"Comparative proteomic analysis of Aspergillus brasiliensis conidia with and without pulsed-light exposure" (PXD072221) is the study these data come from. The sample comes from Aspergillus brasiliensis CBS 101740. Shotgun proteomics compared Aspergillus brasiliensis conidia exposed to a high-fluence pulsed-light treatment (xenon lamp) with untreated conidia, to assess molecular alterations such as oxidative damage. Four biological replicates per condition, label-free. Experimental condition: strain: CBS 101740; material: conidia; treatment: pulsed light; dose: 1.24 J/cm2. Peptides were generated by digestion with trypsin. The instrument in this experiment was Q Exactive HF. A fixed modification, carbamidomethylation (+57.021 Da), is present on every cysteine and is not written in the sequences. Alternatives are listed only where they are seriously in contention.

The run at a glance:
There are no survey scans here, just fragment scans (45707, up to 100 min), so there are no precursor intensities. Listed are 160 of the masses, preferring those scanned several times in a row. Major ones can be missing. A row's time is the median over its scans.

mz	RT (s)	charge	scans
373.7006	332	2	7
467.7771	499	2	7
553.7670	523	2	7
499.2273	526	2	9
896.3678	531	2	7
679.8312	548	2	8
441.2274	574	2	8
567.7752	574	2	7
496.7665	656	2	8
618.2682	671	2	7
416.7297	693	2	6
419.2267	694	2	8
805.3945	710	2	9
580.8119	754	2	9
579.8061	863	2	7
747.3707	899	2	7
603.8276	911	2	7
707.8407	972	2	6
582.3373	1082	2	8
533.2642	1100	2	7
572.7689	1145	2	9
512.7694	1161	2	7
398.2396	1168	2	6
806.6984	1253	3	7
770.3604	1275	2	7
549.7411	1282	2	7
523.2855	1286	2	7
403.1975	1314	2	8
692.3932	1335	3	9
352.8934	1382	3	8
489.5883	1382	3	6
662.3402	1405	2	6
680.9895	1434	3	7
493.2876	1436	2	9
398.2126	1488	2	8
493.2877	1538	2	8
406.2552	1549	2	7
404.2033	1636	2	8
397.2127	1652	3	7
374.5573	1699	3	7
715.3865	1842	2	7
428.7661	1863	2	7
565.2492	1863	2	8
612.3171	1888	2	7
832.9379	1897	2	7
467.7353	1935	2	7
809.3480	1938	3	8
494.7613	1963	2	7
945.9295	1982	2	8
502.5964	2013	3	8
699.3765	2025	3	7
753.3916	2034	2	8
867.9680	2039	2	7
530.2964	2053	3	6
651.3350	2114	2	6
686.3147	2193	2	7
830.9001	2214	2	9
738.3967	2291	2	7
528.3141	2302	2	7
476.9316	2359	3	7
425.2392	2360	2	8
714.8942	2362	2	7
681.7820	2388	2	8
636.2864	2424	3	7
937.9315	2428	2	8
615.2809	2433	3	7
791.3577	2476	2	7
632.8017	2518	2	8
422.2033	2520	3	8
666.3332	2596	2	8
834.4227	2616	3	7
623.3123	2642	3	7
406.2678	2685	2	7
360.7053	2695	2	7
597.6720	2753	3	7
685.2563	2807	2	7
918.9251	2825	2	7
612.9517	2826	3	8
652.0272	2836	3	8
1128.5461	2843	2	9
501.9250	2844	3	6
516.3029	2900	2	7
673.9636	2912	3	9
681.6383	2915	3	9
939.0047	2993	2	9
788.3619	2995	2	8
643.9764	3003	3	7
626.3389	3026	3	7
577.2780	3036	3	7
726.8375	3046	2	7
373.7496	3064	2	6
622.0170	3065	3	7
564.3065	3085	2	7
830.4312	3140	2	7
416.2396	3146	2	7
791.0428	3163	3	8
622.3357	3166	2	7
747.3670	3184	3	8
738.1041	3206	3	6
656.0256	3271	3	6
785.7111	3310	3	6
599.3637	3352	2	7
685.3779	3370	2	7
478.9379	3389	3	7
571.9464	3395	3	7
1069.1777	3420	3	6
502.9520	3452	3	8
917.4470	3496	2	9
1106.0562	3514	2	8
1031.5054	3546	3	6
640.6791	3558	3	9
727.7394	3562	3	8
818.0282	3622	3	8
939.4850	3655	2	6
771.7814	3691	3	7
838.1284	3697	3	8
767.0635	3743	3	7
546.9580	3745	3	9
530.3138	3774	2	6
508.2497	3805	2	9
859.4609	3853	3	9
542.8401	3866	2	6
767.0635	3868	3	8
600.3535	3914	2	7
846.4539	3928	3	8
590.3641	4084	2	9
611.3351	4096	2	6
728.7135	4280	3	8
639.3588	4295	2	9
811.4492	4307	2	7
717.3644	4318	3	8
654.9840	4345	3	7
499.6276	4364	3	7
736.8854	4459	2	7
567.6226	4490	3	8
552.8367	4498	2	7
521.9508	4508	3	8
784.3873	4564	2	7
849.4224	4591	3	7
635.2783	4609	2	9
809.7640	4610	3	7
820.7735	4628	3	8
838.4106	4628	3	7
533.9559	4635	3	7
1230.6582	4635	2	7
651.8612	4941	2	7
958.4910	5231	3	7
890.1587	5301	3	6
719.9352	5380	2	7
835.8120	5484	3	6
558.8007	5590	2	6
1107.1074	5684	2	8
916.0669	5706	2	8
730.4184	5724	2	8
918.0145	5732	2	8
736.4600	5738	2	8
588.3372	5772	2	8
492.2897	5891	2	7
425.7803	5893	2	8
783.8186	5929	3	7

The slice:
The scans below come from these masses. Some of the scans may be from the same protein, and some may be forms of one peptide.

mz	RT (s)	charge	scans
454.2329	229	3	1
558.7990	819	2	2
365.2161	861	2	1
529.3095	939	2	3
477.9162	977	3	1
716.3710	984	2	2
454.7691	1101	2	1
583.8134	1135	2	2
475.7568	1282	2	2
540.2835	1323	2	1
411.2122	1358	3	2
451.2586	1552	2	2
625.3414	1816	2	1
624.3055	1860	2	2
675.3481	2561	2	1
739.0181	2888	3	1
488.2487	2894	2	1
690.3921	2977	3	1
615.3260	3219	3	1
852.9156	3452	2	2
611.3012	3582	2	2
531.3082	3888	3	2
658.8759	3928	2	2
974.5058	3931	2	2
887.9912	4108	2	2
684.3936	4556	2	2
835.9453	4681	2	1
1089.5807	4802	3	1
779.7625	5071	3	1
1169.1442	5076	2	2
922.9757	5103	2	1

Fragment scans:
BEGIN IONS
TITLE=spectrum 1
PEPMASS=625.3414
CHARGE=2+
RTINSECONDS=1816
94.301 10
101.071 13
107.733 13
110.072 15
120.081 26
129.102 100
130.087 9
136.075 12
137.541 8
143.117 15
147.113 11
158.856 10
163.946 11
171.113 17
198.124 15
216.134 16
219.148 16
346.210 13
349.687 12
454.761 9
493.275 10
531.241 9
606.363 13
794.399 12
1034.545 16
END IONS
Peak identities: 147.113 y1, 346.210 y3, 493.275 y4, 606.363 y5, 1034.545 y9, 216.134 b2, 531.241 b5, 129.102 y1-H2O, 130.087 y1-NH3, 198.124 b2-H2O, 101.071 immonium Q, 120.081 immonium F
Leading candidate: SKEDAILFAQK
Estimated confidence: confident, 99%
Protein: NADH dehydrogenase [ubiquinone] iron-sulfur protein 4, mitochondrial (ASPBRDRAFT_142703, A0A1L9V2U0)

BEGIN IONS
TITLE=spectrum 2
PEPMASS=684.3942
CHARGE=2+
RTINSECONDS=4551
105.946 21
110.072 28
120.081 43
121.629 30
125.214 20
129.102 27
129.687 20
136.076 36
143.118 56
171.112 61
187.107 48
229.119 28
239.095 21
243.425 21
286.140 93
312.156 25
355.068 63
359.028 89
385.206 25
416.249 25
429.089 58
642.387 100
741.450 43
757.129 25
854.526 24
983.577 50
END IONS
Peak identities: 642.387 y6, 741.450 y7, 854.526 y8, 983.577 y9, 171.112 b2, 286.140 b3, 385.206 b4, 129.102 y1-H2O, 143.118 a2, 229.119 LD internal, 312.156 PVD internal
Leading candidate: GLDVEIVPVDLAK
Estimated confidence: confident, 99%
Protein: GST N-terminal domain-containing protein (ASPBRDRAFT_35578, A0A1L9U2M5)

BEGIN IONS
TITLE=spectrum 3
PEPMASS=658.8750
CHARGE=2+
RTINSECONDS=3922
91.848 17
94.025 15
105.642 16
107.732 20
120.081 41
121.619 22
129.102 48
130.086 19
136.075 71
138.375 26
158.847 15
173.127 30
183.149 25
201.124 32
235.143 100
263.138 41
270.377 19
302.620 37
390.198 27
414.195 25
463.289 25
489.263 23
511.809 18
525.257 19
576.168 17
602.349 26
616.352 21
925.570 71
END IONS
Peak identities: 390.198 y4, 489.263 y5, 602.349 y6, 925.570 y9, 463.289 y9²⁺, 263.138 b2, 129.102 y1-H2O, 130.086 y1-NH3, 235.143 a2, 136.075 immonium Y
Leading candidate: VYEPLLIVGADK
Estimated confidence: fairly confident, 90%
Protein: 40S ribosomal protein S16 (ASPBRDRAFT_144840, A0A1L9UX61)

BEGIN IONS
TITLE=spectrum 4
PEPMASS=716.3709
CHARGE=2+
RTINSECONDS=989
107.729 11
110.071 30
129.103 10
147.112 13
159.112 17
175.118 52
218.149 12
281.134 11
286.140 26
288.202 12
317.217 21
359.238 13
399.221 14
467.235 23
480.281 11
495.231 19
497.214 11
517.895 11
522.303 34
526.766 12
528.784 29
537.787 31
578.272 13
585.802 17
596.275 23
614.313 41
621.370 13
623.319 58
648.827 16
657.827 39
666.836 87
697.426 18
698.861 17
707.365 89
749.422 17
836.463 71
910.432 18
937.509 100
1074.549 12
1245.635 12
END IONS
Peak identities: 175.118 y1, 288.202 y2, 359.238 y3, 522.303 y4, 621.370 y5, 749.422 y6, 836.463 y7, 937.509 y8, 537.787 y9²⁺, 1245.635 y12, 623.319 y12²⁺, 666.836 y13²⁺, 495.231 b6, 596.275 b7, 910.432 b10, 528.784 y9-H2O²⁺, 585.802 y11-H2O²⁺, 614.313 y12-H2O²⁺, 657.827 y13-H2O²⁺, 578.272 b7-H2O, 159.112 a2, 467.235 a6, 707.365 precursor-H2O²⁺, 110.071 immonium H
Leading candidate: VSGGGHTSQVYAIR
Estimated confidence: confident, 99%
Protein: 40S ribosomal protein S16 (ASPBRDRAFT_144840, A0A1L9UX61)

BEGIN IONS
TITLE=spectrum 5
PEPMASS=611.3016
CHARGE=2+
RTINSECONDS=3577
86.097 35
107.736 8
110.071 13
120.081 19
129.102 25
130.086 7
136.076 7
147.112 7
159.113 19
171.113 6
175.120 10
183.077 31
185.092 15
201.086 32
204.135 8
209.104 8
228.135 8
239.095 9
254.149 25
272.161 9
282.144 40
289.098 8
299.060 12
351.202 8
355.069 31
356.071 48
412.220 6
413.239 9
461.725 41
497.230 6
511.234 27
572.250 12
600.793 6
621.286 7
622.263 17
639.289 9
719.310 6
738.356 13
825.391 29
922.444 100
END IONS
Peak identities: 147.112 y1, 204.135 y2, 351.202 y3, 511.234 y4, 639.289 y5, 738.356 y6, 825.391 y7, 922.444 y8, 461.725 y8²⁺, 201.086 b2, 129.102 y1-H2O, 130.086 y1-NH3, 622.263 y5-NH3, 183.077 b2-H2O, 282.144 b3-H2O, 272.161 a3, 185.092 PS internal, 228.135 VQ internal, 289.098 QC internal, 412.220 PSVQ internal, 572.250 PSVQC internal, 120.081 immonium F
Leading candidate: [+42.0106]-ASVPSVQCFGK
Estimated confidence: confident, 99%
Protein: 40S ribosomal protein S16 (ASPBRDRAFT_144840, A0A1L9UX61)

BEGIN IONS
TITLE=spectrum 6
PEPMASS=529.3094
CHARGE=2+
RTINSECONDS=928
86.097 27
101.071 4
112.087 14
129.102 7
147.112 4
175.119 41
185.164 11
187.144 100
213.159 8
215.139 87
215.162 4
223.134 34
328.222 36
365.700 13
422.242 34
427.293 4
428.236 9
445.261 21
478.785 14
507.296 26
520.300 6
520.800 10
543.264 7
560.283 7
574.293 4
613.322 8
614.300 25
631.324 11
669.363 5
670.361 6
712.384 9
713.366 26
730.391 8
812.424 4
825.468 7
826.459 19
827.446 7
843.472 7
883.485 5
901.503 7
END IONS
Peak identities: 175.119 y1, 445.261 y3, 560.283 y4, 631.324 y5, 730.391 y6, 365.700 y6²⁺, 843.472 y7, 422.242 y7²⁺, 478.785 y8²⁺, 215.139 b2, 328.222 b3, 427.293 b4, 883.485 b8, 428.236 y3-NH3, 543.264 y4-NH3, 613.322 y5-H2O, 614.300 y5-NH3, 712.384 y6-H2O, 713.366 y6-NH3, 825.468 y7-H2O, 826.459 y7-NH3, 187.144 a2, 520.300 precursor-H2O²⁺, 520.800 precursor-NH3²⁺, 185.164 LV-CO internal, 213.159 LV internal, 86.097 immonium L/I, 112.087 immonium R-NH3
Leading candidate: TLLVADNRR
Estimated confidence: confident, 99%
Protein: 40S ribosomal protein S16 (ASPBRDRAFT_144840, A0A1L9UX61)

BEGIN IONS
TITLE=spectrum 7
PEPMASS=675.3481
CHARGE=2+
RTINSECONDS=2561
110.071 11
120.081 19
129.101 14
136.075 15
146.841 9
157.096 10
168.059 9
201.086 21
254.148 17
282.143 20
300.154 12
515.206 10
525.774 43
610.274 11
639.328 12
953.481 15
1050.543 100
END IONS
Compared with scan 5, the neutral mass is about 128.09 Da heavier. The peaks in common include that scan's b2. Shifted by that mass, divided by the ion's charge: scan 5's y4 to 639.328 (y5 here), y7 to 953.481 (y8 here), y8 to 1050.543 (y9 here), y8²⁺ to 525.774 (y9²⁺ here).
Peak identities: 639.328 y5, 953.481 y8, 1050.543 y9, 525.774 y9²⁺, 201.086 b2, 300.154 b3, 129.101 y1-H2O, 282.143 b3-H2O, 120.081 immonium F
Leading candidate: [+42.0106]-ASVPSVQCFGKK
Estimated confidence: fairly confident, 90%
Protein: 40S ribosomal protein S16 (ASPBRDRAFT_144840, A0A1L9UX61)

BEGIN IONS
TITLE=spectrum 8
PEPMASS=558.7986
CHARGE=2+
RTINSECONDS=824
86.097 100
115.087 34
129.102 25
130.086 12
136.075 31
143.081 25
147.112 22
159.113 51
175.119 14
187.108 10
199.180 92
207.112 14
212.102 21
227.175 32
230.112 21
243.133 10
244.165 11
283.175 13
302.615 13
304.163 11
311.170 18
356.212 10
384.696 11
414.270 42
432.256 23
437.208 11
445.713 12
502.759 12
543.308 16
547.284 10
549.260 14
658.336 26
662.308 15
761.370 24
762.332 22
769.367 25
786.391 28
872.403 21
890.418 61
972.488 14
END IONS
Peak identities: 175.119 y1, 547.284 y5, 662.308 y6, 761.370 y7, 890.418 y8, 445.713 y8²⁺, 227.175 b2, 356.212 b3, 872.403 y8-H2O, 199.180 a2, 159.113 VS-CO internal, 187.108 VS internal, 243.133 LE internal, 86.097 immonium L/I
Leading candidate: LLEVDEGVSR
Estimated confidence: confident, 99%
Protein: N-acetyltransferase domain-containing protein (ASPBRDRAFT_45249, A0A1L9UE37)

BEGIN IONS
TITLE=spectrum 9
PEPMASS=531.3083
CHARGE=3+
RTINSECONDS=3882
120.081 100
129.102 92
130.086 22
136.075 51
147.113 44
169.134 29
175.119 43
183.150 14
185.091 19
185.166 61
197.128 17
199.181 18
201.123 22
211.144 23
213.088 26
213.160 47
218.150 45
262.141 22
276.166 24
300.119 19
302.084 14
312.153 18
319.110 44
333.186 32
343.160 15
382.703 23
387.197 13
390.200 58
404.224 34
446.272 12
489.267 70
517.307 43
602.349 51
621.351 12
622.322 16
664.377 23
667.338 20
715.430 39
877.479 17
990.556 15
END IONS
Compared with scan 3, this peptide measures about 275.17 Da heavier. Recurring here: scan 3's y4, y5 and y6.
Peak identities: 147.113 y1, 262.141 y2, 390.200 y4, 489.267 y5, 602.349 y6, 715.430 y7, 276.166 b2, 667.338 b5, 382.703 b6²⁺, 877.479 b7, 990.556 b8, 129.102 y1-H2O, 130.086 y1-NH3, 183.150 PL-CO internal, 185.166 IV-CO internal, 211.144 PL internal, 213.160 IV internal, 343.160 VGAD internal, 120.081 immonium F, 136.075 immonium Y
Leading candidate: FKVYEPLLIVGADK
Estimated confidence: confident, 99%
Protein: 40S ribosomal protein S16 (ASPBRDRAFT_144840, A0A1L9UX61)

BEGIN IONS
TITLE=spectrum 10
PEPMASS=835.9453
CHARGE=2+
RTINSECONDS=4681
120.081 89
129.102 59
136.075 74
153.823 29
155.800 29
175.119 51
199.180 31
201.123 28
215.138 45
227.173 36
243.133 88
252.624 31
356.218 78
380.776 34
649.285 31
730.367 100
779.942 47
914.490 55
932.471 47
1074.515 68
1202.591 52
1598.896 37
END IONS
Peak identities: 175.119 y1, 730.367 y6, 914.490 y8, 1074.515 y9, 1202.591 y10, 243.133 b2, 356.218 b3, 215.138 a2, 199.180 LL-CO internal, 201.123 SL internal, 227.173 LL internal
Leading candidate: ELLIQCALPSLEER
Estimated confidence: confident, 99%
Protein: Uncharacterized protein (ASPBRDRAFT_341015, A0A1L9U753)

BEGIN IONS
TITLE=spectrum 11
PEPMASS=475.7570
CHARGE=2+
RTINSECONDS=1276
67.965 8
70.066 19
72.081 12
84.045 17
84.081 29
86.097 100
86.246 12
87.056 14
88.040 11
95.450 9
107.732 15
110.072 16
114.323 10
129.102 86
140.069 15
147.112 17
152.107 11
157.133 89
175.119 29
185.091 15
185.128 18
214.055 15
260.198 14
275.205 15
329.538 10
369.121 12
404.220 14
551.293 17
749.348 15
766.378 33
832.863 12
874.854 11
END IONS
Peak identities: 175.119 y1, 404.220 y3, 551.293 y4, 766.378 y6, 185.128 b2, 157.133 a2, 84.045 immonium Q-NH3, 86.097 immonium L/I, 87.056 immonium N
Leading candidate: ALNTFQTR
Estimated confidence: fairly confident, 95%
Protein: alanine--glyoxylate transaminase (ASPBRDRAFT_41831, A0A1L9UR42)

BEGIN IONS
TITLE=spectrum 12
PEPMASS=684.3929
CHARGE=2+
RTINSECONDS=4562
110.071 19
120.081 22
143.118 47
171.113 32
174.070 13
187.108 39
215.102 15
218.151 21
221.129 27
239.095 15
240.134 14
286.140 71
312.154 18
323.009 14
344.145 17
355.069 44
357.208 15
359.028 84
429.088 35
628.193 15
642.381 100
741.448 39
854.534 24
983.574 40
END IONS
Same precursor as scan 2 and at about the same time. The peaks in common include that scan's b2, b3, y6, y7, y8 and y9.
Peak identities: 218.151 y2, 642.381 y6, 741.448 y7, 854.534 y8, 983.574 y9, 171.113 b2, 286.140 b3, 143.118 a2, 187.108 DV-CO internal, 215.102 DV internal, 312.154 PVD internal, 344.145 DVE internal
Leading candidate: GLDVEIVPVDLAK
Estimated confidence: confident, 99%
Protein: GST N-terminal domain-containing protein (ASPBRDRAFT_35578, A0A1L9U2M5)

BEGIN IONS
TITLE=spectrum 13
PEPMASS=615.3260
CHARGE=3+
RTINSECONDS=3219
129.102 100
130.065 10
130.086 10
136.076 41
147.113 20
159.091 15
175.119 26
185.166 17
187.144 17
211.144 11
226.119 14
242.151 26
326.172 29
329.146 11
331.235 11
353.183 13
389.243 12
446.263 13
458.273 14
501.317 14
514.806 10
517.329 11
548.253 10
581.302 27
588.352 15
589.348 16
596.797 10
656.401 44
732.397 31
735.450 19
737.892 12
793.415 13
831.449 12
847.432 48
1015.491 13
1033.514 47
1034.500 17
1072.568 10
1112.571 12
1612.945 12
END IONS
Peak identities: 175.119 y1, 501.317 y5, 588.352 y6, 732.397 y8, 847.432 y9, 1033.514 y10, 581.302 y11²⁺, 737.892 y14²⁺, 242.151 b3, 1112.571 b10, 1015.491 y10-H2O, 793.415 y15-NH3²⁺, 353.183 b4-NH3, 329.146 QEA internal, 159.091 immonium W
Leading candidate: GALQEAIKWDGSSGGVIR
Estimated confidence: confident, 99%
Protein: Proteasome subunit beta (ASPBRDRAFT_48699, A0A1L9U500)

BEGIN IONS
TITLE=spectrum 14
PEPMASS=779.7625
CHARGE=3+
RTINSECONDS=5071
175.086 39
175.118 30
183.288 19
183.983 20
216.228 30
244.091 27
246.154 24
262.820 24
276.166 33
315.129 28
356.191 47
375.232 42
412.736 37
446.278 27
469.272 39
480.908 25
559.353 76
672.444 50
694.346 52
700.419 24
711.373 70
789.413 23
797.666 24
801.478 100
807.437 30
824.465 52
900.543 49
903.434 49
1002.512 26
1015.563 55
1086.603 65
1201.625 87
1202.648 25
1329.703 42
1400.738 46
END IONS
Peak identities: 175.118 y1, 276.166 y2, 375.232 y3, 446.278 y4, 559.353 y5, 672.444 y6, 801.478 y7, 900.543 y8, 1015.563 y9, 1086.603 y10, 1201.625 y11, 1329.703 y12, 1400.738 y13, 711.373 b8, 824.465 b9, 694.346 b8-NH3, 807.437 b9-NH3, 244.091 QD internal, 315.129 AQD internal
Leading candidate: QGGAVINALLAQDADVEILAVTR
Estimated confidence: confident, 99%
Protein: NmrA-like domain-containing protein (ASPBRDRAFT_36379, A0A1L9UZQ4)

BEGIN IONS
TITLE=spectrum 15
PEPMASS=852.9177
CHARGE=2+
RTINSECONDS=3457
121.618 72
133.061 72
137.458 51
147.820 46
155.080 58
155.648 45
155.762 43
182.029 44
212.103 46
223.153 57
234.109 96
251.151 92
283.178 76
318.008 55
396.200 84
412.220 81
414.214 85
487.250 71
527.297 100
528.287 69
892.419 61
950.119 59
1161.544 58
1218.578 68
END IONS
Peak identities: 133.061 y1, 234.109 y2, 487.250 y5, 251.151 b2, 414.214 b3, 527.297 b4, 1161.544 b10, 1218.578 b11, 396.200 b3-H2O, 223.153 a2, 155.080 GP internal, 212.103 GPG internal
Leading candidate: HLYLPDTGYTGPGVTN
Estimated confidence: fairly confident, 90%
Protein: Proteasome subunit beta (ASPBRDRAFT_48699, A0A1L9U500)

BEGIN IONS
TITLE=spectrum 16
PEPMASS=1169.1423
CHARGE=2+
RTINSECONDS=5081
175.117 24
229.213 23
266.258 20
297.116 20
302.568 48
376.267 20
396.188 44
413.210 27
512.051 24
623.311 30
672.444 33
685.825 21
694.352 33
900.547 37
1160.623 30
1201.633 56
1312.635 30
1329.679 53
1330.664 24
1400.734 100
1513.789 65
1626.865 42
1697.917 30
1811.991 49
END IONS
The same neutral mass as scan 14, at another charge and at about the same time. Shared peaks include scan 14's y1, y6, y8, y11, y12 and y13.
Peak identities: 175.117 y1, 672.444 y6, 900.547 y8, 1201.633 y11, 1329.679 y12, 1400.734 y13, 1513.789 y14, 1626.865 y15, 1697.917 y16, 1811.991 y17, 413.210 b5, 297.116 b4-NH3, 396.188 b5-NH3, 623.311 b7-NH3, 694.352 b8-NH3, 1160.623 precursor-NH3²⁺
Leading candidate: QGGAVINALLAQDADVEILAVTR
Estimated confidence: fairly confident, 90%
Protein: NmrA-like domain-containing protein (ASPBRDRAFT_36379, A0A1L9UZQ4)

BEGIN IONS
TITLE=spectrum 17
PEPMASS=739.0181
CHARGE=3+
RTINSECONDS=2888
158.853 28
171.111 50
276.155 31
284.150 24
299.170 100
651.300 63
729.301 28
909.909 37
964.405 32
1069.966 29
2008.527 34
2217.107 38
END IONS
Peak identities: 276.155 y2, 651.300 y5, 171.111 b2, 299.170 b3
Leading candidate: AVQVPTAIDDYM[+15.9949]KDPYDEK at M+1
Estimated confidence: tentative, 60%
Protein: Peptidase M20 dimerisation domain-containing protein (ASPBRDRAFT_51250, A0A1L9UV00), if the peptide is right

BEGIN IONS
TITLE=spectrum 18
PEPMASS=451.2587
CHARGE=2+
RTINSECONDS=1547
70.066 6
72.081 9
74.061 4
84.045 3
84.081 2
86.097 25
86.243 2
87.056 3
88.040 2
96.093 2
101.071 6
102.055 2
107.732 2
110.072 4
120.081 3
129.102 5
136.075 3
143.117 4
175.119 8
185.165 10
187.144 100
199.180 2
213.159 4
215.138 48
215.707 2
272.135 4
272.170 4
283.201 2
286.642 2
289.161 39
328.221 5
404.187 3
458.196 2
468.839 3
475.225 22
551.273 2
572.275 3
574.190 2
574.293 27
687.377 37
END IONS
Compared with scan 6, this peptide measures about 156.10 Da lighter. Recurring here: that scan's b2, b3 and y1. Shifted by that mass: that scan's y3 to 289.161 (y2 here), y4 to 404.187 (y3 here), y5 to 475.225 (y4 here), y6 to 574.293 (y5 here), y7 to 687.377 (y6 here).
Peak identities: 175.119 y1, 289.161 y2, 404.187 y3, 475.225 y4, 574.293 y5, 687.377 y6, 215.138 b2, 328.221 b3, 272.135 y2-NH3, 458.196 y4-NH3, 74.061 a1, 187.144 a2, 185.165 LV-CO internal, 213.159 LV internal, 72.081 immonium V, 86.097 immonium L/I, 87.056 immonium N, 88.040 immonium D
Leading candidate: TLLVADNR
Estimated confidence: confident, 99%
Protein: 40S ribosomal protein S16 (ASPBRDRAFT_144840, A0A1L9UX61)

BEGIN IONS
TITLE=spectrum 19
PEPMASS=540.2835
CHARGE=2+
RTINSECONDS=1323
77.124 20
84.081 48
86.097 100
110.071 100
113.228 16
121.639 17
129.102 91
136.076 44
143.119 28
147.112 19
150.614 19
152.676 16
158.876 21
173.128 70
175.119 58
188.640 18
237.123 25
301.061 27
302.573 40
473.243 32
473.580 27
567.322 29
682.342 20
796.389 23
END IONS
Peak identities: no ion series assigned
Leading candidate: not identified

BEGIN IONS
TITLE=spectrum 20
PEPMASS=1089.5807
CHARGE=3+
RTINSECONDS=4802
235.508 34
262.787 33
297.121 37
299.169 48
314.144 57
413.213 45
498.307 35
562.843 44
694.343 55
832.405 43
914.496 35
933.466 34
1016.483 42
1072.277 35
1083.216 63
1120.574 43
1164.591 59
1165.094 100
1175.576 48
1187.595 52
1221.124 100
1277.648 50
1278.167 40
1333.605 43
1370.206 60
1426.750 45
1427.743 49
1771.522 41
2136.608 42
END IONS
Peak identities: 832.405 y8, 914.496 y17²⁺, 1164.591 y22²⁺, 1221.124 y23²⁺, 1370.206 y26²⁺, 1426.750 y27²⁺, 314.144 b4, 413.213 b5, 297.121 b4-NH3, 694.343 b8-NH3, 1083.216 precursor-NH3³⁺, 299.169 INA internal, 1165.094 y22²⁺ M+1
Leading candidate: QGGAVINALLAQDADVEILAVTRNPQSGTSQK at M+2
Estimated confidence: tentative, 60%
Protein: NmrA-like domain-containing protein (ASPBRDRAFT_36379, A0A1L9UZQ4), if the peptide is right

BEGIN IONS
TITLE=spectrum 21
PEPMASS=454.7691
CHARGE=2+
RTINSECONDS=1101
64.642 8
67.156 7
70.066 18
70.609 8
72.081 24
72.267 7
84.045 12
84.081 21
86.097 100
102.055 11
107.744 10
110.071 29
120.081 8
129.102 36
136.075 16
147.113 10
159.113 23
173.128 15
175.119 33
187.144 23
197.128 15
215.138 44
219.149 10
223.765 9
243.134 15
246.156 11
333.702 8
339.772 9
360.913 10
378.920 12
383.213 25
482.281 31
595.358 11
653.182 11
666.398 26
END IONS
Peak identities: 175.119 y1, 246.156 y2, 383.213 y3, 482.281 y4, 595.358 y5, 666.398 y6, 333.702 y6²⁺, 243.134 b2, 102.055 a1, 215.138 a2, 72.081 immonium V, 84.045 immonium E-H2O, 86.097 immonium L/I, 110.071 immonium H
Leading candidate: ELAIVHAR
Estimated confidence: confident, 99%
Protein: Uncharacterized protein (ASPBRDRAFT_132164, A0A1L9UC08)

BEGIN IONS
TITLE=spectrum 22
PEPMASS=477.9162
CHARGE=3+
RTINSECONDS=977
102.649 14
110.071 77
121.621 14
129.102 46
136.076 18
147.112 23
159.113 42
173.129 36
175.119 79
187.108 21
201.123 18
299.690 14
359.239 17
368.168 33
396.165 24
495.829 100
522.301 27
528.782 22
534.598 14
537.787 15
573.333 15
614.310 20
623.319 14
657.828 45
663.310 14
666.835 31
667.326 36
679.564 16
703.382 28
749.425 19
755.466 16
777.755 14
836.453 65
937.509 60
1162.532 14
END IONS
The same neutral mass as scan 4, at another charge and at about the same time. Recurring here: that scan's y3, y4, y6, y7, y8, y9²⁺, y12²⁺ and y13²⁺.
Peak identities: 175.119 y1, 359.239 y3, 522.301 y4, 749.425 y6, 836.453 y7, 937.509 y8, 537.787 y9²⁺, 623.319 y12²⁺, 666.835 y13²⁺, 187.108 b2, 528.782 y9-H2O²⁺, 614.310 y12-H2O²⁺, 657.828 y13-H2O²⁺, 159.113 a2, 110.071 immonium H, 136.076 immonium Y
Leading candidate: VSGGGHTSQVYAIR
Estimated confidence: confident, 99%
Protein: 40S ribosomal protein S16 (ASPBRDRAFT_144840, A0A1L9UX61)

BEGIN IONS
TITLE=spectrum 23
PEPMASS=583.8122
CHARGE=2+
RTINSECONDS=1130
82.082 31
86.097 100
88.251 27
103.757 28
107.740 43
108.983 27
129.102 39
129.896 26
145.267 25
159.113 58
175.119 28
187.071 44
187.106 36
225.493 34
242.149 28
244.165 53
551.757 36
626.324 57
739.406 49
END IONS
Peak identities: 244.165 y2, 626.324 y6, 739.406 y7, 187.071 b2, 129.102 y1-H2O, 86.097 immonium L/I
Leading candidate: DALQITSGHPK
Estimated confidence: fairly confident, 90%
Protein: CENP-V/GFA domain-containing protein (ASPBRDRAFT_116208, A0A1L9UY48)

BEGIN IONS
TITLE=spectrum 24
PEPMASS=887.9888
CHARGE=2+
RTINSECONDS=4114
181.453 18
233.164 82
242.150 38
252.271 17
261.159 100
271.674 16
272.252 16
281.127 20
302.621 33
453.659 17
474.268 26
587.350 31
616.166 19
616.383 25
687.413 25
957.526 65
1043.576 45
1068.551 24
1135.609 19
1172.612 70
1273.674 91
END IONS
Peak identities: 474.268 y5, 587.350 y6, 957.526 y10, 1172.612 y12, 1273.674 y13, 261.159 b2, 1068.551 y11-NH3, 233.164 a2, 242.150 LQ internal
Leading candidate: FILQTSQAADIINGGVK
Estimated confidence: fairly confident, 90%
Protein: Peptidase M20 dimerisation domain-containing protein (ASPBRDRAFT_51250, A0A1L9UV00)

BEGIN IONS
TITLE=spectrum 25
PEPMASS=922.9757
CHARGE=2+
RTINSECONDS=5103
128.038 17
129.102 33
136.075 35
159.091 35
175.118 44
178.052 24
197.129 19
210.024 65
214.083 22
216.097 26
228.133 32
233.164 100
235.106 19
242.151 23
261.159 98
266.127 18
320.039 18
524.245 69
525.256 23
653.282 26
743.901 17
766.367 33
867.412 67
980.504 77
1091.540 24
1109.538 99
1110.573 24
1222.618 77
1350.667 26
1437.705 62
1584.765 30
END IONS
Peak identities: 175.118 y1, 524.245 y4, 653.282 y5, 766.367 y6, 867.412 y7, 980.504 y8, 1109.538 y9, 1222.618 y10, 1350.667 y11, 1437.705 y12, 1584.765 y13, 261.159 b2, 1091.540 y9-H2O, 233.164 a2, 216.097 SQ internal, 235.106 FS internal, 136.075 immonium Y
Leading candidate: FLFSQLELTLEGYER
Estimated confidence: confident, 99%
Protein: GST N-terminal domain-containing protein (ASPBRDRAFT_35578, A0A1L9U2M5)

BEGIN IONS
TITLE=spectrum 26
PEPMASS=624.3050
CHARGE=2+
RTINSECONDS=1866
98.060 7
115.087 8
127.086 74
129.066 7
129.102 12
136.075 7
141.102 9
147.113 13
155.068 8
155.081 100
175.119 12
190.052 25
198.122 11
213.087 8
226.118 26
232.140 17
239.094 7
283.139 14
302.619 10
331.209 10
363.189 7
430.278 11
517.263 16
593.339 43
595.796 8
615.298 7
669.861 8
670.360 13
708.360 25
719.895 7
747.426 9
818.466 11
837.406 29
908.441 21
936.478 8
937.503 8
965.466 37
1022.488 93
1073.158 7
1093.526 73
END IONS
Peak identities: no ion series assigned
Leading candidate: unassigned

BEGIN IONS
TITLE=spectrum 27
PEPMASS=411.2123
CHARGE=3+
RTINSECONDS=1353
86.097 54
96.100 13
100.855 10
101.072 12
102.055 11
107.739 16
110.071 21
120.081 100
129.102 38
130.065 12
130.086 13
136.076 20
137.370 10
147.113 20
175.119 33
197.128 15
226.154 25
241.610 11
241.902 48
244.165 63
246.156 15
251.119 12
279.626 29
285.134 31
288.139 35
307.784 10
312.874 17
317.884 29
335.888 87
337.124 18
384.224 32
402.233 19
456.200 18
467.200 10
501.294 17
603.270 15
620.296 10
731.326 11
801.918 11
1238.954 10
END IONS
Peak identities: 147.113 y1, 244.165 y2, 402.233 y4, 501.294 y5, 285.134 b2, 456.200 b4, 603.270 b5, 731.326 b6, 129.102 y1-H2O, 130.086 y1-NH3, 226.154 y2-H2O, 384.224 y4-H2O, 101.072 immonium Q, 110.071 immonium H, 120.081 immonium F
Leading candidate: FHNGFQVGTPK
Estimated confidence: confident, 99%
Protein: Ribosomal protein L37 (ASPBRDRAFT_167843, A0A1L9V2V5)

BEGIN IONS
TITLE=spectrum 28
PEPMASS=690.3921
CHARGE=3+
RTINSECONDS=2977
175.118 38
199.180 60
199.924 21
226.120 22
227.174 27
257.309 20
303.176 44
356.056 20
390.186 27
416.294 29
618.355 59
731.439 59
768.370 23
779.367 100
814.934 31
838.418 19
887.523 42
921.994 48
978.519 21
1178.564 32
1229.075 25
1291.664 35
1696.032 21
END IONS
Peak identities: 175.118 y1, 416.294 y3, 618.355 y5, 731.439 y6, 887.523 y8, 1291.664 y12, 814.934 y15²⁺, 921.994 y17²⁺, 227.174 b2, 199.180 a2
Leading candidate: IITITHVDTSTGVLSDIKR
Estimated confidence: fairly confident, 90%
Protein: alanine--glyoxylate transaminase (ASPBRDRAFT_41831, A0A1L9UR42)

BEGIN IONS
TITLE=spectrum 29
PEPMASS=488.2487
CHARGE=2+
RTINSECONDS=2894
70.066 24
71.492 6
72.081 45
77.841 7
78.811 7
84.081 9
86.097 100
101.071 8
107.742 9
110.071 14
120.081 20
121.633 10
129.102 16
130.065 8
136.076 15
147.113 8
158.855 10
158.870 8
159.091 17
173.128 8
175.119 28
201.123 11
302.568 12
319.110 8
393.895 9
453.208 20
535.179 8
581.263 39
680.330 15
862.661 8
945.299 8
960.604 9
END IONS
Peak identities: 175.119 y1, 453.208 y3, 581.263 y4, 680.330 y5, 72.081 immonium V, 86.097 immonium L/I, 101.071 immonium Q, 136.076 immonium Y
Leading candidate: [-17.0265]-QALVQYDR
Estimated confidence: fairly confident, 95%
Protein: 40S ribosomal protein S16 (ASPBRDRAFT_144840, A0A1L9UX61)

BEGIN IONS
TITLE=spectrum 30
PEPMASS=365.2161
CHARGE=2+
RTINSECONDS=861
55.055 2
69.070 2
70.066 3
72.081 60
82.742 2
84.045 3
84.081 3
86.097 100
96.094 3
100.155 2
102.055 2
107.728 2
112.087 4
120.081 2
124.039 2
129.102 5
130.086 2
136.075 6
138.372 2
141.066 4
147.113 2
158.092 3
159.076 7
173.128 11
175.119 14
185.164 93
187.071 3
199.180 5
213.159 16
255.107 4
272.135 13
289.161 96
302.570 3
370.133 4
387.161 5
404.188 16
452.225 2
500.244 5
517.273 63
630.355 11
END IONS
Peak identities: 175.119 y1, 289.161 y3, 404.188 y4, 517.273 y5, 630.355 y6, 213.159 b2, 158.092 y1-NH3, 272.135 y3-NH3, 387.161 y4-NH3, 500.244 y5-NH3, 185.164 a2, 72.081 immonium V, 86.097 immonium L/I, 112.087 immonium R-NH3
Leading candidate: VILDGGR
Estimated confidence: confident, 98%
Protein: Uncharacterized protein (ASPBRDRAFT_115826, A0A1L9UXZ2)

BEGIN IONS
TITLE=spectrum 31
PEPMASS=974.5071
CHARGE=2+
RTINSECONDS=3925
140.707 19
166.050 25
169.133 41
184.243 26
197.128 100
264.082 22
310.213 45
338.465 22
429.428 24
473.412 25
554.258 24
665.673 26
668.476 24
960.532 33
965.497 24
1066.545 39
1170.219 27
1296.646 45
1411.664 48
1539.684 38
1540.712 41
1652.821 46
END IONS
Peak identities: 554.258 y4, 965.497 y8, 1066.545 y9, 1296.646 y11, 1411.664 y12, 1652.821 y14, 197.128 b2, 169.133 a2, 310.213 PVL internal
Leading candidate: VPVLQDTETGIQIYESR
Estimated confidence: fairly confident, 90%
Protein: GST N-terminal domain-containing protein (ASPBRDRAFT_35578, A0A1L9U2M5)

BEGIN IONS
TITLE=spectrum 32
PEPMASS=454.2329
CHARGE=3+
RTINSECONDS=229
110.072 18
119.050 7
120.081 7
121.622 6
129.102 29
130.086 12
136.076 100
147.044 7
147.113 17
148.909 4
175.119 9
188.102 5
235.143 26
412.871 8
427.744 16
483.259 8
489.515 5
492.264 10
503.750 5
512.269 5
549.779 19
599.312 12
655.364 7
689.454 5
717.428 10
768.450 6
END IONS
Peak identities: 147.113 y1, 717.428 y6, 427.744 y7²⁺, 492.264 y8²⁺, 549.779 y9²⁺, 599.312 y10²⁺, 129.102 y1-H2O, 130.086 y1-NH3, 483.259 y8-H2O²⁺, 235.143 a2, 110.072 immonium H, 136.076 immonium Y
Leading candidate: YVDEHSKNQLK
Estimated confidence: confident, 99%
Protein: 40S ribosomal protein S16 (ASPBRDRAFT_144840, A0A1L9UX61)

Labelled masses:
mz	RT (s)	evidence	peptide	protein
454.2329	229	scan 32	YVDEHSKNQLK	40S ribosomal protein S16 (A0A1L9UX61)
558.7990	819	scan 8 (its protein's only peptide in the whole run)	LLEVDEGVSR	N-acetyltransferase domain-containing protein (A0A1L9UE37) (rests on one peptide)
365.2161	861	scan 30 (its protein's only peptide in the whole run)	VILDGGR	Uncharacterized protein (A0A1L9UXZ2) (rests on one peptide)
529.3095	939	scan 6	TLLVADNRR	40S ribosomal protein S16 (A0A1L9UX61)
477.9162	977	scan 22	VSGGGHTSQVYAIR	40S ribosomal protein S16 (A0A1L9UX61)
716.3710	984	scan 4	VSGGGHTSQVYAIR	40S ribosomal protein S16 (A0A1L9UX61)
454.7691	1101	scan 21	ELAIVHAR	Uncharacterized protein (A0A1L9UC08)
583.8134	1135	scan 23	DALQITSGHPK	CENP-V/GFA domain-containing protein (A0A1L9UY48)
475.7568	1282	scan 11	ALNTFQTR	alanine--glyoxylate transaminase (A0A1L9UR42)
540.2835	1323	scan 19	unknown	-
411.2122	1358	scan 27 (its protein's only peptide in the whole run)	FHNGFQVGTPK	Ribosomal protein L37 (A0A1L9V2V5) (rests on one peptide)
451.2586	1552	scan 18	TLLVADNR	40S ribosomal protein S16 (A0A1L9UX61)
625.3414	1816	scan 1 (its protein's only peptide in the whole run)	SKEDAILFAQK	NADH dehydrogenase [ubiquinone] iron-sulfur protein 4, mitochondrial (A0A1L9V2U0) (rests on one peptide)
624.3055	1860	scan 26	unknown	-
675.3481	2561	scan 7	[+42.0106]-ASVPSVQCFGKK	40S ribosomal protein S16 (A0A1L9UX61)
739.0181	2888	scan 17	AVQVPTAIDDYM[+15.9949]KDPYDEK at M+1 (uncertain)	Peptidase M20 dimerisation domain-containing protein (A0A1L9UV00), if the peptide is right
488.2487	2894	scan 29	[-17.0265]-QALVQYDR	40S ribosomal protein S16 (A0A1L9UX61)
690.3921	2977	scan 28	IITITHVDTSTGVLSDIKR	alanine--glyoxylate transaminase (A0A1L9UR42)
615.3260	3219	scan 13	GALQEAIKWDGSSGGVIR	Proteasome subunit beta (A0A1L9U500)
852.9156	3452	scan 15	HLYLPDTGYTGPGVTN	Proteasome subunit beta (A0A1L9U500)
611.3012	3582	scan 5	[+42.0106]-ASVPSVQCFGK	40S ribosomal protein S16 (A0A1L9UX61)
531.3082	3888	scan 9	FKVYEPLLIVGADK	40S ribosomal protein S16 (A0A1L9UX61)
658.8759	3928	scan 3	VYEPLLIVGADK	40S ribosomal protein S16 (A0A1L9UX61)
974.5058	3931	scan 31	VPVLQDTETGIQIYESR	GST N-terminal domain-containing protein (A0A1L9U2M5)
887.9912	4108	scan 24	FILQTSQAADIINGGVK	Peptidase M20 dimerisation domain-containing protein (A0A1L9UV00)
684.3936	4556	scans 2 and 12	GLDVEIVPVDLAK	GST N-terminal domain-containing protein (A0A1L9U2M5)
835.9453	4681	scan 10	ELLIQCALPSLEER	Uncharacterized protein (A0A1L9U753)
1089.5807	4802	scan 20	QGGAVINALLAQDADVEILAVTRNPQSGTSQK at M+2 (uncertain)	NmrA-like domain-containing protein (A0A1L9UZQ4), if the peptide is right
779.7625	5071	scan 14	QGGAVINALLAQDADVEILAVTR	NmrA-like domain-containing protein (A0A1L9UZQ4)
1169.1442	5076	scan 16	QGGAVINALLAQDADVEILAVTR	NmrA-like domain-containing protein (A0A1L9UZQ4)
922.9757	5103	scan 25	FLFSQLELTLEGYER	GST N-terminal domain-containing protein (A0A1L9U2M5)

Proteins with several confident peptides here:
- Scans 2, 12, 25 and 31: 3 peptides of GST N-terminal domain-containing protein (ASPBRDRAFT_35578, A0A1L9U2M5). These scans cover residues 585-597, 615-631 and 701-715 of its 775 residues.
- Scans 3, 4, 5, 6, 7, 9, 18, 22, 29 and 32: 9 peptides of 40S ribosomal protein S16 (ASPBRDRAFT_144840, A0A1L9UX61). These scans cover residues 2-13, 46-59, 69-82 and 96-123 of its 143 residues.
- Scans 11 and 28: 2 peptides of alanine--glyoxylate transaminase (ASPBRDRAFT_41831, A0A1L9UR42). These scans cover residues 137-155 and 215-222 of its 386 residues.
- Scans 13 and 15: 2 peptides of Proteasome subunit beta (ASPBRDRAFT_48699, A0A1L9U500). These scans cover residues 188-205 and 217-232 of its 232 residues.